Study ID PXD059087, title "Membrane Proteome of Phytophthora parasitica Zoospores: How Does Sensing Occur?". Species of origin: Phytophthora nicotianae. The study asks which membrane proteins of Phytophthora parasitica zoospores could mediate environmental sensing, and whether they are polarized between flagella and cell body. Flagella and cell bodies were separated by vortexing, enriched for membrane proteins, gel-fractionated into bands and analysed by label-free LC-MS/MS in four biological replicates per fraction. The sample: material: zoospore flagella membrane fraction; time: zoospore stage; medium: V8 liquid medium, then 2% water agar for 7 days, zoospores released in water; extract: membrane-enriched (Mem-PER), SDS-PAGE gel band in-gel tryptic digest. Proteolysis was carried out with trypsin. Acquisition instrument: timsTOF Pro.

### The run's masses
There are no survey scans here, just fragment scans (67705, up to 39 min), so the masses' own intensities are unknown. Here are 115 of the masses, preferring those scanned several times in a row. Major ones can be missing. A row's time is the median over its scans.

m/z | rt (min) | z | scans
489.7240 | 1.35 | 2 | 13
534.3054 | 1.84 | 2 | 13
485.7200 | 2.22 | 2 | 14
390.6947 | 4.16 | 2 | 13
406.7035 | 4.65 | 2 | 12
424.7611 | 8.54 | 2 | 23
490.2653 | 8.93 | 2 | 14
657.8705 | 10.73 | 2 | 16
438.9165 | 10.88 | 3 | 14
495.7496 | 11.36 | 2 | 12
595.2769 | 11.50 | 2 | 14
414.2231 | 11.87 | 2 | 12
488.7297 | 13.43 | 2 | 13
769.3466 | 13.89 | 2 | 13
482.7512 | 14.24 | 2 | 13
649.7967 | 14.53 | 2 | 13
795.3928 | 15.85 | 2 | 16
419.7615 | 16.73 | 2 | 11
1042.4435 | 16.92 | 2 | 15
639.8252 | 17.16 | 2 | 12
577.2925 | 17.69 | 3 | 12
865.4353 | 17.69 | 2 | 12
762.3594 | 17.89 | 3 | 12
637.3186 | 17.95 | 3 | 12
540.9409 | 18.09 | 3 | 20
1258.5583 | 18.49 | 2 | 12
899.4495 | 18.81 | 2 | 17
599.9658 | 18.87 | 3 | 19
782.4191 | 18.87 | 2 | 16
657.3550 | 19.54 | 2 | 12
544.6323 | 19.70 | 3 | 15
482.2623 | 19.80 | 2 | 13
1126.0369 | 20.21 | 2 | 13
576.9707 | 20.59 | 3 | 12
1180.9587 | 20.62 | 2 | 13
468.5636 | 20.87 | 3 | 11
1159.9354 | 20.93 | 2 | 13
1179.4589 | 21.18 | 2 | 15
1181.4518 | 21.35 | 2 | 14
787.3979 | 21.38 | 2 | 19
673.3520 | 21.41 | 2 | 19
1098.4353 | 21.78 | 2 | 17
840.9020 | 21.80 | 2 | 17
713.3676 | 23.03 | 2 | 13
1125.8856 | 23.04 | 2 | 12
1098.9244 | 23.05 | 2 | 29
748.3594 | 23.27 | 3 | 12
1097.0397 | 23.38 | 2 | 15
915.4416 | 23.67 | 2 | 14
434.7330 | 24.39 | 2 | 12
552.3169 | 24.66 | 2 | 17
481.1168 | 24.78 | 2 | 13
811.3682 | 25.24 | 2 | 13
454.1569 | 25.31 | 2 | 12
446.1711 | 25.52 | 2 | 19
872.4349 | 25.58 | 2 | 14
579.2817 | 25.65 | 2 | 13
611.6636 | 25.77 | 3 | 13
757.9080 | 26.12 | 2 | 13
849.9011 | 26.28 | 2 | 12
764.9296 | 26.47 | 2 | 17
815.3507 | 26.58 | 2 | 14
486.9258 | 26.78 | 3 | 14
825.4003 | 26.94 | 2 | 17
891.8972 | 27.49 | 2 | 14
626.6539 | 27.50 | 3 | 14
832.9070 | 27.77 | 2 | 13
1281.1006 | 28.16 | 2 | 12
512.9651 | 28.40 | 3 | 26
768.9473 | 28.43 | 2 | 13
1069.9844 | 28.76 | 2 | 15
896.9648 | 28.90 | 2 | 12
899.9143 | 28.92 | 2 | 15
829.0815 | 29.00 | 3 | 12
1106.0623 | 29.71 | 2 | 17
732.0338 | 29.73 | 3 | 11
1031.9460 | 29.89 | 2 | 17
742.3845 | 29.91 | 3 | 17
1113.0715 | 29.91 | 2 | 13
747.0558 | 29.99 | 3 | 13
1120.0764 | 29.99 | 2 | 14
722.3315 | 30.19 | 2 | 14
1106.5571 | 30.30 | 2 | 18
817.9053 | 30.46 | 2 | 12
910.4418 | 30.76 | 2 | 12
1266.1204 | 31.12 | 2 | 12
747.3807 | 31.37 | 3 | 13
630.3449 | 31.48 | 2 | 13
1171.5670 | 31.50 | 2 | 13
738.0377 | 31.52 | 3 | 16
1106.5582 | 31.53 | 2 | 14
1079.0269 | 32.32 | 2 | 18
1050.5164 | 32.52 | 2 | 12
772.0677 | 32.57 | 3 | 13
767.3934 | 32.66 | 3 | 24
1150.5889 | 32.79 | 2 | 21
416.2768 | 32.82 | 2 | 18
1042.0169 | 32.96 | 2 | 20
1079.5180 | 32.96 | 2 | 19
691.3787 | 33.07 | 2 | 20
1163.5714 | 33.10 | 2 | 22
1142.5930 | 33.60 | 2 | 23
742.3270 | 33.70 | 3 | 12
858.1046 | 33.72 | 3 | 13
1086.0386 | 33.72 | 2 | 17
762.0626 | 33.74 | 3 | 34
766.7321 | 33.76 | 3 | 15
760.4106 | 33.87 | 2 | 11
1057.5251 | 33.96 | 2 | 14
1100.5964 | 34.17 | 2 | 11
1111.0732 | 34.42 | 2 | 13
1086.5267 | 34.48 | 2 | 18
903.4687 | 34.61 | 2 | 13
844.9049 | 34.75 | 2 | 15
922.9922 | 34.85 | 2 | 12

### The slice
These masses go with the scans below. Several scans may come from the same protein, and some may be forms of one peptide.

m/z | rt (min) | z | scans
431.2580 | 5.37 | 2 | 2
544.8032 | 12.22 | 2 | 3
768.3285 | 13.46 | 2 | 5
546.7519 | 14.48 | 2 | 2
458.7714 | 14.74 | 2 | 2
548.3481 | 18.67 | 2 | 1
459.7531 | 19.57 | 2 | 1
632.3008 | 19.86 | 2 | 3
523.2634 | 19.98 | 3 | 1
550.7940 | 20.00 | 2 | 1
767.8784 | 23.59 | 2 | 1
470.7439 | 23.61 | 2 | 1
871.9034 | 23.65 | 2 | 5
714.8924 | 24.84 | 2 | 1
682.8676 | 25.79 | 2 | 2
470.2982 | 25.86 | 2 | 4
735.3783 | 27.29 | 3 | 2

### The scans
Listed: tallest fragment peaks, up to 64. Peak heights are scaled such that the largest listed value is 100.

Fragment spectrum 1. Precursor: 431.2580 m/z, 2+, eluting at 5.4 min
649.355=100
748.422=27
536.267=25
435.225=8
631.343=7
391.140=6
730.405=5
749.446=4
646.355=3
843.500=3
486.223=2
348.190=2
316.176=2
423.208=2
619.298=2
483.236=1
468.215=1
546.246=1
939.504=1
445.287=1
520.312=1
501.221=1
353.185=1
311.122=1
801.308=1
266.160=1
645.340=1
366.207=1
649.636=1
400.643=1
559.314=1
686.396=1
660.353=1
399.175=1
Annotation: 316.176 is y(6)-H2O^2; 348.190 is y(3); 366.207 is y(7)-NH3^2; 435.225 is y(4); 536.267 is y(5); 631.343 is y(6)-H2O; 649.355 is y(6); 730.405 is y(7)-H2O; 748.422 is y(7)
Best match: IVLTSSNK [high]
From: Uncharacterized protein (L914_01348, W2P3P9)

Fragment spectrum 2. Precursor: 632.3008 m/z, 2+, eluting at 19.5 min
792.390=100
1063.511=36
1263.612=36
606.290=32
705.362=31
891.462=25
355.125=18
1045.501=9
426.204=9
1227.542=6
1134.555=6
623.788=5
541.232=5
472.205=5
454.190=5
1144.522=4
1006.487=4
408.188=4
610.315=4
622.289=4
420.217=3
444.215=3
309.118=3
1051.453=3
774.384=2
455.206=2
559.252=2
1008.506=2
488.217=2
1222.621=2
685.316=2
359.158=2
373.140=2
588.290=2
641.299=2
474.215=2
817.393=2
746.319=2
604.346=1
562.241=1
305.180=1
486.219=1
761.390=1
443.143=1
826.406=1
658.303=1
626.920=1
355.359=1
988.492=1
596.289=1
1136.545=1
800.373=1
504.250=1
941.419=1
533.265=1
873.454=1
Annotation: 305.180 is y(3); 355.125 is b(4)-H2O; 359.158 is internal GDVS; 373.140 is b(4); 420.217 is y(4); 454.190 is b(5)-H2O; 472.205 is b(5); 488.217 is internal SVWD; 541.232 is b(6)-H2O; 606.290 is y(5); 623.788 is p-NH3^2; 658.303 is b(7); 705.362 is y(6); 774.384 is y(7)-H2O; 792.390 is y(7); 873.454 is y(8)-H2O; 891.462 is y(8); 988.492 is y(9)-H2O; 1006.487 is y(9); 1045.501 is y(10)-H2O; 1063.511 is y(10); 1134.555 is y(11)
Best match: EAGDVSVWDGTK [high]
From: Uncharacterized protein (L914_01348, W2P3P9)

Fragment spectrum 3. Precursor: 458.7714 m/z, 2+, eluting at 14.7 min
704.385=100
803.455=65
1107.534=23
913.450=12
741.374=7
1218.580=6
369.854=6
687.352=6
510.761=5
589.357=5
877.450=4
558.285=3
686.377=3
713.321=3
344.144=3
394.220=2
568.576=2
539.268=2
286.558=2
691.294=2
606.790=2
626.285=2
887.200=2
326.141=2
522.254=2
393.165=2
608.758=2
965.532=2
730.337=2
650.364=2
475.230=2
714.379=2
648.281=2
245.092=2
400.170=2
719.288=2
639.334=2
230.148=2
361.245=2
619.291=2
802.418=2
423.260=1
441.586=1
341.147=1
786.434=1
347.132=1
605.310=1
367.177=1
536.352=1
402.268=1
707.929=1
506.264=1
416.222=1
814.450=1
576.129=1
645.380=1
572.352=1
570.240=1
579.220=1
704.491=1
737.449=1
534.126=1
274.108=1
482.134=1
Annotation: 230.148 is y(2)-H2O; 344.144 is internal VDE; 361.245 is y(3); 589.357 is y(5); 686.377 is y(6)-H2O; 687.352 is y(6)-NH3; 704.385 is y(6); 786.434 is y(7)-NH3; 803.455 is y(7)
Best match: IVDEVITK [medium]
From: DNA-directed RNA polymerase III subunit RPC8 (AM587_10002193, A0A0W8CNL9), if the peptide is right

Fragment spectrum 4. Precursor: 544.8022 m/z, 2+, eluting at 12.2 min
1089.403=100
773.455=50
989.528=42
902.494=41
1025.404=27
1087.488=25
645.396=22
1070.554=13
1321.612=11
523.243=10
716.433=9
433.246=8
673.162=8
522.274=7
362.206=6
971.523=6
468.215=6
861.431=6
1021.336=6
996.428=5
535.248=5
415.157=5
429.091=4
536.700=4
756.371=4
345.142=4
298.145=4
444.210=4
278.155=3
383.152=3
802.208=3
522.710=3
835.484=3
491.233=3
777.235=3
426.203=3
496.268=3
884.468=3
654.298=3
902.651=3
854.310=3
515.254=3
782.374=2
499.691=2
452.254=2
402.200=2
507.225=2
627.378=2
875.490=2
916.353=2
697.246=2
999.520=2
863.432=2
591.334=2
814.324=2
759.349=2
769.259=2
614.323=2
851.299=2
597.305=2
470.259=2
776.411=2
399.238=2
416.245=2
Annotation: no assignments
Best match: unidentified

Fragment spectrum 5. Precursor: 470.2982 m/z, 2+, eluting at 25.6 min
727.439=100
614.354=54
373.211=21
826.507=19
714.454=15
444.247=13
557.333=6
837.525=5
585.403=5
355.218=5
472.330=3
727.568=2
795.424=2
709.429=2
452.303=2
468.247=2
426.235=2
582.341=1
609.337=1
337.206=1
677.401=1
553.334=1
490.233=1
Annotation: 355.218 is y(7)-H2O^2; 373.211 is y(3); 426.235 is y(4)-H2O; 444.247 is y(4); 557.333 is y(5); 614.354 is y(6); 709.429 is y(7)-H2O; 727.439 is y(7); 826.507 is y(8)
Best match: LVLGLAPEK [high]
From: Uncharacterized protein (L914_01348, W2P3P9)

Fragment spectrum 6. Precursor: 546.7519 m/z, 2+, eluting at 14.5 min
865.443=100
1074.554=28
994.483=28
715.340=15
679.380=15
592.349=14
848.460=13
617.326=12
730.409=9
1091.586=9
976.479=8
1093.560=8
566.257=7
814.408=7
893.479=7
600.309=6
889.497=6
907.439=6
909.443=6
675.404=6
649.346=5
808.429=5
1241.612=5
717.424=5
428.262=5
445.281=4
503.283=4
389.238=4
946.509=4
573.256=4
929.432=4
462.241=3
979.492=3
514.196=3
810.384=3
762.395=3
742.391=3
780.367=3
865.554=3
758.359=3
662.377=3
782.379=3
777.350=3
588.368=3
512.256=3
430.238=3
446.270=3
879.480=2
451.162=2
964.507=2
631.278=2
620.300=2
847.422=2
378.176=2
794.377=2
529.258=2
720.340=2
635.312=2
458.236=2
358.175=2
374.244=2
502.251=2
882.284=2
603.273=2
Annotation: 358.175 is y(7)^2; 428.262 is y(4); 600.309 is y(6); 715.340 is y(7); 814.408 is y(8); 929.432 is y(9)
Best match: YDVDGDVPGR [fairly high]
From: W2 domain-containing protein (L914_05767, W2JBQ5)
Likely interfering peptide: QAYINVAEGK (2+), giving 503.283 is y(5); 617.326 is y(6); 730.409 is y(7); 893.479 is y(8); 964.507 is y(9)

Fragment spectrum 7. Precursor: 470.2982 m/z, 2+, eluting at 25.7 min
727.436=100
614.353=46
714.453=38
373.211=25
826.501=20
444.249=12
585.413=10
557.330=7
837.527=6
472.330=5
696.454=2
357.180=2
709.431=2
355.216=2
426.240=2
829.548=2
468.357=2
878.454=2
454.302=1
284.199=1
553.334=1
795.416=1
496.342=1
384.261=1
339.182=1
The same precursor as scan 5 and at about the same time. Shared peaks include that scan's y(3), y(4), y(5), y(6), y(7) and y(8).
Annotation: 284.199 is internal LGL; 355.216 is y(7)-H2O^2; 373.211 is y(3); 426.240 is y(4)-H2O; 444.249 is y(4); 468.357 is a(5); 496.342 is b(5); 557.330 is y(5); 614.353 is y(6); 709.431 is y(7)-H2O; 727.436 is y(7); 826.501 is y(8)
Best match: LVLGLAPEK [high]
From: Uncharacterized protein (L914_01348, W2P3P9)

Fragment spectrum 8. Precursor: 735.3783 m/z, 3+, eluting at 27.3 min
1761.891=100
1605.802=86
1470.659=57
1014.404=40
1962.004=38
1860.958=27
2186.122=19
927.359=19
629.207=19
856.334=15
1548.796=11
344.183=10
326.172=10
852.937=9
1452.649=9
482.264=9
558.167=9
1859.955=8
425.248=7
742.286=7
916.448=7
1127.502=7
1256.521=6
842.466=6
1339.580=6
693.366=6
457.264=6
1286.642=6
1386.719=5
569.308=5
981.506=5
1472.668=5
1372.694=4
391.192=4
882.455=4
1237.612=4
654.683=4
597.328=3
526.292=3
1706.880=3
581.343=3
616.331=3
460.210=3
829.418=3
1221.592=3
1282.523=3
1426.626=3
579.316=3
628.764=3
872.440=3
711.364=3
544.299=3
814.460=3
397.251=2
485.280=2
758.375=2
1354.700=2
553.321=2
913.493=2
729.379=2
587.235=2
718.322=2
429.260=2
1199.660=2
Annotation: 326.172 is b(3)-H2O; 344.183 is b(3); 482.264 is b(5)-H2O; 693.366 is y(12)^2; 729.379 is p-H2O^3; 814.460 is y(7); 852.937 is y(15)^2; 872.440 is y(16)-H2O^2; 981.506 is y(18)^2; 1286.642 is y(11); 1548.796 is y(13); 1605.802 is y(14); 1761.891 is y(16); 1860.958 is y(17); 1962.004 is y(18)
Best match: ELTVGVGYVQTQDTLDGRPR [fairly high]
From: CBM20 domain-containing protein (AM588_10007537, A0A0W8DJU2)

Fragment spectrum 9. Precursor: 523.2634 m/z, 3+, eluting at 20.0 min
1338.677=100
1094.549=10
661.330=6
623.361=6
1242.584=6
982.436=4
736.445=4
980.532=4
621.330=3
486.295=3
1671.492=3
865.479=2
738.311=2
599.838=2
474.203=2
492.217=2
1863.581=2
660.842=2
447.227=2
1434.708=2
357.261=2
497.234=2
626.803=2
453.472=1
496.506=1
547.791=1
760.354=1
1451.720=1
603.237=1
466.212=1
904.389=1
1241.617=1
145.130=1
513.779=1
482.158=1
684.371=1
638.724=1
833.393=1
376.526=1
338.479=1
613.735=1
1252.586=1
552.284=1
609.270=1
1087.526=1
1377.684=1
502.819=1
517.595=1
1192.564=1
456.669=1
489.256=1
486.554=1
Annotation: 474.203 is internal PFND; 486.295 is y(4); 517.595 is p-NH3^3; 547.791 is y(9)^2; 623.361 is y(5); 660.842 is y(11)-H2O^2; 661.330 is y(11)-NH3^2; 736.445 is y(6); 865.479 is y(7); 1094.549 is y(9); 1241.617 is y(10); 1338.677 is y(11)
Best match: TQPFNDEIHEPLK [high]
From: Uncharacterized protein (AM587_10003249, A0A0W8DIX1)

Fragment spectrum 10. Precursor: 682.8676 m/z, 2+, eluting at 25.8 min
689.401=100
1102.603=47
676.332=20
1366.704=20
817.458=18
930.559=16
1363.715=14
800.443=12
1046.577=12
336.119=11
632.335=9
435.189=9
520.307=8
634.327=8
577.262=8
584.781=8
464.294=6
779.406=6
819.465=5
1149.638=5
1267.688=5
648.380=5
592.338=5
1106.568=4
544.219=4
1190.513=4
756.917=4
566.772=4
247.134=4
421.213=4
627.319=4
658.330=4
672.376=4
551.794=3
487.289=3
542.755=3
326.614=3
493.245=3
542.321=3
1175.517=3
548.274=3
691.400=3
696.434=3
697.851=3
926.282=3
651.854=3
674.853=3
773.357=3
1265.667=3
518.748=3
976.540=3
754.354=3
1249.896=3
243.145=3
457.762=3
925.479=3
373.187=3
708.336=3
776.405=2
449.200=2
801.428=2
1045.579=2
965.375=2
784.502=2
Annotation: 336.119 is internal YGD; 373.187 is internal PQF; 435.189 is b(4); 464.294 is y(4); 548.274 is b(5); 551.794 is y(10)^2; 592.338 is y(5); 658.330 is b(6)-H2O; 672.376 is y(6)-NH3; 676.332 is b(6); 689.401 is y(6); 800.443 is y(7)-NH3; 817.458 is y(7); 930.559 is y(8); 1045.579 is y(9); 1102.603 is y(10); 1265.667 is y(11)
Best match: VYGDLQPQFVAK [high]
From: WASH1 WAHD domain-containing protein (L916_00852, W2JVU9)

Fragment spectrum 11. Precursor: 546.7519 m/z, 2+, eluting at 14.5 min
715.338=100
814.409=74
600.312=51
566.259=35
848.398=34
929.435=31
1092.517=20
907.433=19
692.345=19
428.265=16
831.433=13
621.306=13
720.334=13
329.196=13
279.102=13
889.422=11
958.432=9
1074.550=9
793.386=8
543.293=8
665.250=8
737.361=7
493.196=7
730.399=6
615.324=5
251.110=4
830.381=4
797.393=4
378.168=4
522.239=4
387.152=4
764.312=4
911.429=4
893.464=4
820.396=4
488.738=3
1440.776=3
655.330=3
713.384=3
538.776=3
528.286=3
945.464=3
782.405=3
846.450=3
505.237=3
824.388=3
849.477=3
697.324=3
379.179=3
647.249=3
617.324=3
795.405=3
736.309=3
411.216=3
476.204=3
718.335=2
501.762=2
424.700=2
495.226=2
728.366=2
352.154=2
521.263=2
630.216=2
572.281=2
The same precursor as scan 6 and at about the same time. Shared peaks include that scan's y(4), y(6), y(7), y(8) and y(9).
Annotation: 279.102 is b(2); 329.196 is y(3); 378.168 is b(3); 387.152 is internal DVDG; 428.265 is y(4); 493.196 is b(4); 543.293 is y(5); 600.312 is y(6); 665.250 is b(6); 697.324 is y(7)-H2O; 715.338 is y(7); 764.312 is b(7); 797.393 is y(8)-NH3; 814.409 is y(8); 911.429 is y(9)-H2O; 929.435 is y(9)
Best match: YDVDGDVPGR [high]
From: W2 domain-containing protein (L914_05767, W2JBQ5)

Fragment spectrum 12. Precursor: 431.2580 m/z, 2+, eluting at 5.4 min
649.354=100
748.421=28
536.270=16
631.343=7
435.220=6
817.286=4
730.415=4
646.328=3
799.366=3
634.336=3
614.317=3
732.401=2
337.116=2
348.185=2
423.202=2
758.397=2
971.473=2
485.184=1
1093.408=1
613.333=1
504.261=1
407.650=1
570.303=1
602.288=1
The same precursor as scan 1 and at about the same time. Shared peaks include that scan's y(3), y(4), y(5), y(6) and y(7).
Annotation: 348.185 is y(3); 435.220 is y(4); 536.270 is y(5); 631.343 is y(6)-H2O; 649.354 is y(6); 730.415 is y(7)-H2O; 748.421 is y(7)
Best match: IVLTSSNK [high]
From: Uncharacterized protein (L914_01348, W2P3P9)

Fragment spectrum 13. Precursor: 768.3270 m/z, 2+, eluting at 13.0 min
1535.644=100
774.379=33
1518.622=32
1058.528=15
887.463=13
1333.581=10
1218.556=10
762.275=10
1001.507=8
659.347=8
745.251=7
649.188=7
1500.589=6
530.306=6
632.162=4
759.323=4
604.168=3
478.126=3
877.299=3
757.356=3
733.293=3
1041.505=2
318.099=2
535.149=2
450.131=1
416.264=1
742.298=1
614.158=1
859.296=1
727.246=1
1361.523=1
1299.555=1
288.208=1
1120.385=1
Annotation: 288.208 is y(2); 318.099 is b(3); 416.264 is y(3); 450.131 is a(4); 478.126 is b(4); 530.306 is y(4); 535.149 is b(5); 632.162 is b(6)-NH3; 649.188 is b(6); 659.347 is y(5); 745.251 is b(7)-NH3; 757.356 is y(6)-NH3; 759.323 is p-H2O^2; 762.275 is b(7); 774.379 is y(6); 859.296 is b(8)-H2O; 877.299 is b(8); 887.463 is y(7); 1001.507 is y(8); 1041.505 is y(9)-NH3; 1058.528 is y(9); 1120.385 is b(10); 1218.556 is y(10); 1333.581 is y(11); 1361.523 is b(12); 1535.644 is p
Best match: SDDC[+57.0215]GNLDENQIR [high]
From: Uncharacterized protein (L914_01348, W2P3P9)

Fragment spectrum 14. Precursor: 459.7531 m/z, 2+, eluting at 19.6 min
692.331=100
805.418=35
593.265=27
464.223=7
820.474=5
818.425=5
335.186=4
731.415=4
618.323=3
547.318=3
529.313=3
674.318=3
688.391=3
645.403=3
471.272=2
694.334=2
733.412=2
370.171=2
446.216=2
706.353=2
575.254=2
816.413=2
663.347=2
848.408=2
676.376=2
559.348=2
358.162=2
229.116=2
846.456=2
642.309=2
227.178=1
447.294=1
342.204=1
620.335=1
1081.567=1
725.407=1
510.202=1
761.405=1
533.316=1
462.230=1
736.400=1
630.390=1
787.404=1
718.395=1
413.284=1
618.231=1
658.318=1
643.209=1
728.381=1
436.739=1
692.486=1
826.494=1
Annotation: 227.178 is b(2); 342.204 is internal LVE; 358.162 is internal VEE; 446.216 is y(4)-H2O; 464.223 is y(4); 575.254 is y(5)-H2O; 593.265 is y(5); 674.318 is y(6)-H2O; 692.331 is y(6); 787.404 is y(7)-H2O; 805.418 is y(7)
Best match: LLVEEMGK [high]
From: DNA-directed RNA polymerase III subunit RPC8 (AM587_10002193, A0A0W8CNL9)

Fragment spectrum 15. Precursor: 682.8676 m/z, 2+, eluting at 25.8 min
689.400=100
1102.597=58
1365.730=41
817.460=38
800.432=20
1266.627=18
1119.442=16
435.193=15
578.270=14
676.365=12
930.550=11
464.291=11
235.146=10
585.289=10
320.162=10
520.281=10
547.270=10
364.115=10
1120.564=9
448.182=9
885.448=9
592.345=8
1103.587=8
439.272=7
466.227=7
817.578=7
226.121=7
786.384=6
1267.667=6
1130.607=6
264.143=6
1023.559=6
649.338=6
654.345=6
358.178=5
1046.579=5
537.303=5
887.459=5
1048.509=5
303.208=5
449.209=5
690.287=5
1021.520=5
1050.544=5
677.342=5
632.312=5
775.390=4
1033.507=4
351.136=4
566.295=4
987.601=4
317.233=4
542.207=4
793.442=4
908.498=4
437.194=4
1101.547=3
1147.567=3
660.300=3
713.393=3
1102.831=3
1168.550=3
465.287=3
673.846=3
Same precursor as scan 10 and at about the same time. The peaks in common include scan 10's b(4), y(4), y(5), y(6), y(7), y(8) and y(10).
Annotation: 226.121 is internal QP; 235.146 is a(2); 320.162 is b(3); 435.193 is b(4); 464.291 is y(4); 592.345 is y(5); 673.846 is p-H2O^2; 689.400 is y(6); 800.432 is y(7)-NH3; 817.460 is y(7); 930.550 is y(8); 1048.509 is b(9); 1102.597 is y(10); 1147.567 is b(10)
Best match: VYGDLQPQFVAK [high]
From: WASH1 WAHD domain-containing protein (L916_00852, W2JVU9)

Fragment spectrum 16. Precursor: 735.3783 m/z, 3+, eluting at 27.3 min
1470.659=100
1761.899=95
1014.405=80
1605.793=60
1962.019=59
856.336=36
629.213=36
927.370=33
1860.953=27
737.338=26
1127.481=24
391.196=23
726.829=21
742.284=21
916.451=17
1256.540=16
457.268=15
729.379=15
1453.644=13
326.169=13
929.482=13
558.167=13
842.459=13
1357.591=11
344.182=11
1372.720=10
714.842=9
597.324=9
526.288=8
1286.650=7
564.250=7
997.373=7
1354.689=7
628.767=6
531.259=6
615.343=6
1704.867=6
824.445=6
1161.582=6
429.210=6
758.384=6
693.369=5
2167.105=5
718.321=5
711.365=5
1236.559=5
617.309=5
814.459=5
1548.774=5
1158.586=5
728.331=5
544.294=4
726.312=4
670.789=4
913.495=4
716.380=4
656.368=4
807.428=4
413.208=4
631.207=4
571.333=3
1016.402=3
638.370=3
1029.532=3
The same precursor as scan 8 and at about the same time. Recurring here: scan 8's y(7), y(11), y(12)^2, y(13), y(14), y(16), y(17) and y(18).
Annotation: 326.169 is b(3)-H2O; 344.182 is b(3); 391.196 is internal YVQ; 656.368 is b(7); 693.369 is y(12)^2; 729.379 is p-H2O^3; 814.459 is y(7); 929.482 is y(8); 1029.532 is b(10)-NH3; 1158.586 is y(10); 1286.650 is y(11); 1548.774 is y(13); 1605.793 is y(14); 1704.867 is y(15); 1761.899 is y(16); 1860.953 is y(17); 1962.019 is y(18)
Best match: ELTVGVGYVQTQDTLDGRPR [fairly high]
From: CBM20 domain-containing protein (AM588_10007537, A0A0W8DJU2)

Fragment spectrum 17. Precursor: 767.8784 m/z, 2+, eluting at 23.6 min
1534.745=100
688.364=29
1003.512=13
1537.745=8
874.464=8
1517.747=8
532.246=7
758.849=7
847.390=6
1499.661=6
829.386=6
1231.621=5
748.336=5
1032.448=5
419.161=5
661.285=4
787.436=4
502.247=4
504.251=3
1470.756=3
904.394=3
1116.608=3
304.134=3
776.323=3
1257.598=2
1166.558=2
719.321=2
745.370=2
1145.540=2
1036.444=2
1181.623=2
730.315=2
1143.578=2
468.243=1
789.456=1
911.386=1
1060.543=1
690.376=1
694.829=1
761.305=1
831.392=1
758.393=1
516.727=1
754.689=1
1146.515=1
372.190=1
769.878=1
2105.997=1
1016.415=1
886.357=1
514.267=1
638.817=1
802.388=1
Annotation: 304.134 is b(3); 419.161 is b(4); 504.251 is a(5); 532.246 is b(5); 661.285 is b(6); 688.364 is y(6); 730.315 is b(7)-H2O; 787.436 is y(7); 829.386 is b(8)-H2O; 847.390 is b(8); 874.464 is y(8); 1003.512 is y(9); 1116.608 is y(10); 1231.621 is y(11); 1534.745 is p
Best match: M[+15.9949]GVDIESVPSTEVR [fairly high]
From: Annexin (Annexin) Family (AM588_10001496, A0A0W8CTU3)

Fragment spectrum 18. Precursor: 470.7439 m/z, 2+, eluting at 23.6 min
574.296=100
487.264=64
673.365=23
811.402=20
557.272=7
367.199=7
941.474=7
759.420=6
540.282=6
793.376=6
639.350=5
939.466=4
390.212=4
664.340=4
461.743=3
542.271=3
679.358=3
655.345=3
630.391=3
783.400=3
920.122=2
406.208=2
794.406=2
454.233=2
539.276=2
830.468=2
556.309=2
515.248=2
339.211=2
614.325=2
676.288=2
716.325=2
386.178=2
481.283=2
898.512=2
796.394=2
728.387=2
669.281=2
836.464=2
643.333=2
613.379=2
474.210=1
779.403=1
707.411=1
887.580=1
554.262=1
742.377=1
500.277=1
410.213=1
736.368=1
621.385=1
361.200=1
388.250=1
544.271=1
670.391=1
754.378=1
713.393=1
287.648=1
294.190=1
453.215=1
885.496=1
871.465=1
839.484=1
Annotation: no assignments
Best match: unidentified

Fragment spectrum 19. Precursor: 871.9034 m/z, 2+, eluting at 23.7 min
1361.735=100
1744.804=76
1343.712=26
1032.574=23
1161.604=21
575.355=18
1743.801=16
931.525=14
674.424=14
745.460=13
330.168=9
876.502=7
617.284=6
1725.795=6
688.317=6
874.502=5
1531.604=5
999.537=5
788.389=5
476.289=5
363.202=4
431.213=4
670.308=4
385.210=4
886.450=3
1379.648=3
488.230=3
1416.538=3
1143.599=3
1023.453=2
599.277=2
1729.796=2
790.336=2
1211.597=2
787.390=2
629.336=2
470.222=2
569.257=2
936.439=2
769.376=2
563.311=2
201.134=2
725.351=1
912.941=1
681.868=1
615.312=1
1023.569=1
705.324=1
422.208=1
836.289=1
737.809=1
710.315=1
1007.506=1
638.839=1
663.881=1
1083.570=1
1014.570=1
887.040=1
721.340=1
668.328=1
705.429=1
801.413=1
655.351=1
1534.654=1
Annotation: no assignments
Best match: no confident match

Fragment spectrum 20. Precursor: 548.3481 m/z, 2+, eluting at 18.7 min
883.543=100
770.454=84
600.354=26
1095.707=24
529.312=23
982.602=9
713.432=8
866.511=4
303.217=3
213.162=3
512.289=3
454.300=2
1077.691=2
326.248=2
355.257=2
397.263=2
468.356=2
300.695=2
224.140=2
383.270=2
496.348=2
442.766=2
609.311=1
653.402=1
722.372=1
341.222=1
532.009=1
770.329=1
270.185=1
Relative to scan 5, the neutral mass is about 156.10 Da heavier. Moved by the same mass: scan 5's y(3) to 529.312 (y(4) here), y(4) to 600.354 (y(5) here), y(5) to 713.432 (y(6) here), y(6) to 770.454 (y(7) here), y(7) to 883.543 (y(8) here).
Annotation: 213.162 is b(2); 270.185 is internal VLG; 303.217 is y(2); 326.248 is b(3); 383.270 is b(4); 468.356 is a(5); 496.348 is b(5); 512.289 is y(4)-NH3; 529.312 is y(4); 600.354 is y(5); 713.432 is y(6); 770.454 is y(7); 866.511 is y(8)-NH3; 883.543 is y(8); 982.602 is y(9)
Best match: LVLGLAPEKR [high]
From: Uncharacterized protein (L914_01348, W2P3P9)

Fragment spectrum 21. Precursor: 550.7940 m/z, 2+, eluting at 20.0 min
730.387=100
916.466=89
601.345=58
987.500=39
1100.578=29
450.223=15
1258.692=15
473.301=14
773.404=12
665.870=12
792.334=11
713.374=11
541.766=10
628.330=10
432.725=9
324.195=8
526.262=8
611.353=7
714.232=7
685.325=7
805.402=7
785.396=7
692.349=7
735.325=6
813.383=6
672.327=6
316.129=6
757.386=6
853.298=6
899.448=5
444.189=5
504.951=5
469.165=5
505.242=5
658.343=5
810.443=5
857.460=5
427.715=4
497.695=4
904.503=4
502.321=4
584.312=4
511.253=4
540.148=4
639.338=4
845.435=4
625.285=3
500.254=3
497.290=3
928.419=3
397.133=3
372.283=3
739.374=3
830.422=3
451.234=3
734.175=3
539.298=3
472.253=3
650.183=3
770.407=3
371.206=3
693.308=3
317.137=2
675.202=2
Annotation: 316.129 is internal WE; 371.206 is b(3); 444.189 is internal WEQ; 450.223 is y(7)-NH3^2; 472.253 is a(4); 500.254 is b(4); 584.312 is y(5)-NH3; 601.345 is y(5); 685.325 is b(6); 730.387 is y(6); 785.396 is a(7); 813.383 is b(7); 899.448 is y(7)-NH3; 916.466 is y(7); 987.500 is y(8)
Best match: LAWEQGQIR [high]
From: DNA-directed RNA polymerase III subunit RPC8 (AM587_10002193, A0A0W8CNL9)

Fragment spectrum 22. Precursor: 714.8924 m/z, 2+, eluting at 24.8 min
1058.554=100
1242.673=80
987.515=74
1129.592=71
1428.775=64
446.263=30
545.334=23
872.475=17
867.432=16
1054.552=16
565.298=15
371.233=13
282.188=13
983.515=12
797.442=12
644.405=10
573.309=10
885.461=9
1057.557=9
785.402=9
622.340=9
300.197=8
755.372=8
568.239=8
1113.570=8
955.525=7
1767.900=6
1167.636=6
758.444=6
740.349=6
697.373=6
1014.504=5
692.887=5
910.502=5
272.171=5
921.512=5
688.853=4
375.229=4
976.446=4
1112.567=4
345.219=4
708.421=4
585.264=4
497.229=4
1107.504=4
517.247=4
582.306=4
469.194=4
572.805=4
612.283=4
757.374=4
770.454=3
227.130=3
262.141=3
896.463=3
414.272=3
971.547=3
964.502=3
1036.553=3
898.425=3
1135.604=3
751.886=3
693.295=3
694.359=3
Annotation: 262.141 is y(2); 300.197 is b(3); 371.233 is b(4); 375.229 is y(3); 446.263 is y(4); 545.334 is y(5); 565.298 is y(11)^2; 644.405 is y(6); 758.444 is y(7); 867.432 is b(9)-NH3; 872.475 is y(8); 955.525 is a(10); 983.515 is b(10); 987.515 is y(9); 1036.553 is b(11)-H2O; 1054.552 is b(11); 1058.554 is y(10); 1112.567 is y(11)-NH3; 1129.592 is y(11); 1167.636 is b(12); 1242.673 is y(12); 1428.775 is p
Best match: VSLAADNNVVAIDK [high]
From: DNA-directed RNA polymerase III subunit RPC8 (AM587_10002193, A0A0W8CNL9)

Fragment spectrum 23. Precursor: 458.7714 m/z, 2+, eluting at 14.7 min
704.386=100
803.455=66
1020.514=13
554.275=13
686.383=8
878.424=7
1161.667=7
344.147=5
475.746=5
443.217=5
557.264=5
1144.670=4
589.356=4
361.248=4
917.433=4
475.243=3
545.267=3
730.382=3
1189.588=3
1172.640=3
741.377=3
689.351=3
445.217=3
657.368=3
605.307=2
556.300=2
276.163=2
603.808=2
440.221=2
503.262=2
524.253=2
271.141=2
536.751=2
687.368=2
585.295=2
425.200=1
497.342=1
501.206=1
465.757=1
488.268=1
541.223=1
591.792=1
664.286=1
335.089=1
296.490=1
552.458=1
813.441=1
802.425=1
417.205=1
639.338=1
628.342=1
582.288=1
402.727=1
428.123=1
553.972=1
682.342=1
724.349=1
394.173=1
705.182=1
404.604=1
Annotation: 344.147 is internal VDE; 361.248 is y(3); 443.217 is internal VDEV; 556.300 is b(5); 589.356 is y(5); 704.386 is y(6); 803.455 is y(7)
Best match: IVDEVITK [low]
From: DNA-directed RNA polymerase III subunit RPC8 (AM587_10002193, A0A0W8CNL9), if the peptide is right

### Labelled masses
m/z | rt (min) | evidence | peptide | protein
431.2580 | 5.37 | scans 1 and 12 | IVLTSSNK | Uncharacterized protein (W2P3P9)
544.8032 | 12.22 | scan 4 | no label | -
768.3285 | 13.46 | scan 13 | SDDC[+57.0215]GNLDENQIR | Uncharacterized protein (W2P3P9)
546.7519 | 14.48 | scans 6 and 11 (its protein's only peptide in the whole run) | YDVDGDVPGR | W2 domain-containing protein (W2JBQ5) (rests on one peptide)
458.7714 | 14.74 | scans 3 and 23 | IVDEVITK (uncertain) | DNA-directed RNA polymerase III subunit RPC8 (A0A0W8CNL9), if the peptide is right
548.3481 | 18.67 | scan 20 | LVLGLAPEKR | Uncharacterized protein (W2P3P9)
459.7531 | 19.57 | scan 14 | LLVEEMGK | DNA-directed RNA polymerase III subunit RPC8 (A0A0W8CNL9)
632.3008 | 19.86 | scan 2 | EAGDVSVWDGTK | Uncharacterized protein (W2P3P9)
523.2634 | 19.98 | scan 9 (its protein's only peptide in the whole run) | TQPFNDEIHEPLK | Uncharacterized protein (A0A0W8DIX1) (rests on one peptide)
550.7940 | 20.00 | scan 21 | LAWEQGQIR | DNA-directed RNA polymerase III subunit RPC8 (A0A0W8CNL9)
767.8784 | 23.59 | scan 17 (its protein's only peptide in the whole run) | M[+15.9949]GVDIESVPSTEVR | Annexin (Annexin) Family (A0A0W8CTU3) (rests on one peptide)
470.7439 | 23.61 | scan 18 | no label | -
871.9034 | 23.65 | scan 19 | no label | -
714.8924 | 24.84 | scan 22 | VSLAADNNVVAIDK | DNA-directed RNA polymerase III subunit RPC8 (A0A0W8CNL9)
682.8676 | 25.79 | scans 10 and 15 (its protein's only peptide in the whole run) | VYGDLQPQFVAK | WASH1 WAHD domain-containing protein (W2JVU9) (rests on one peptide)
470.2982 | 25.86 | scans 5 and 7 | LVLGLAPEK | Uncharacterized protein (W2P3P9)
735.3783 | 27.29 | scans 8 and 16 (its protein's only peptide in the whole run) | ELTVGVGYVQTQDTLDGRPR | CBM20 domain-containing protein (A0A0W8DJU2) (rests on one peptide)

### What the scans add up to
- Scans 1, 2, 5, 7, 12, 13 and 20: 5 peptides of Uncharacterized protein (L914_01348, W2P3P9). These scans cover residues 187-196, 214-221, 233-245 and 278-289 of its 438 residues.
- Scans 14, 21 and 22: 3 peptides of DNA-directed RNA polymerase III subunit RPC8 (AM587_10002193, A0A0W8CNL9). These scans cover residues 499-507, 853-860 and 964-977 of its 1903 residues. Scans 3 and 23 may belong here too.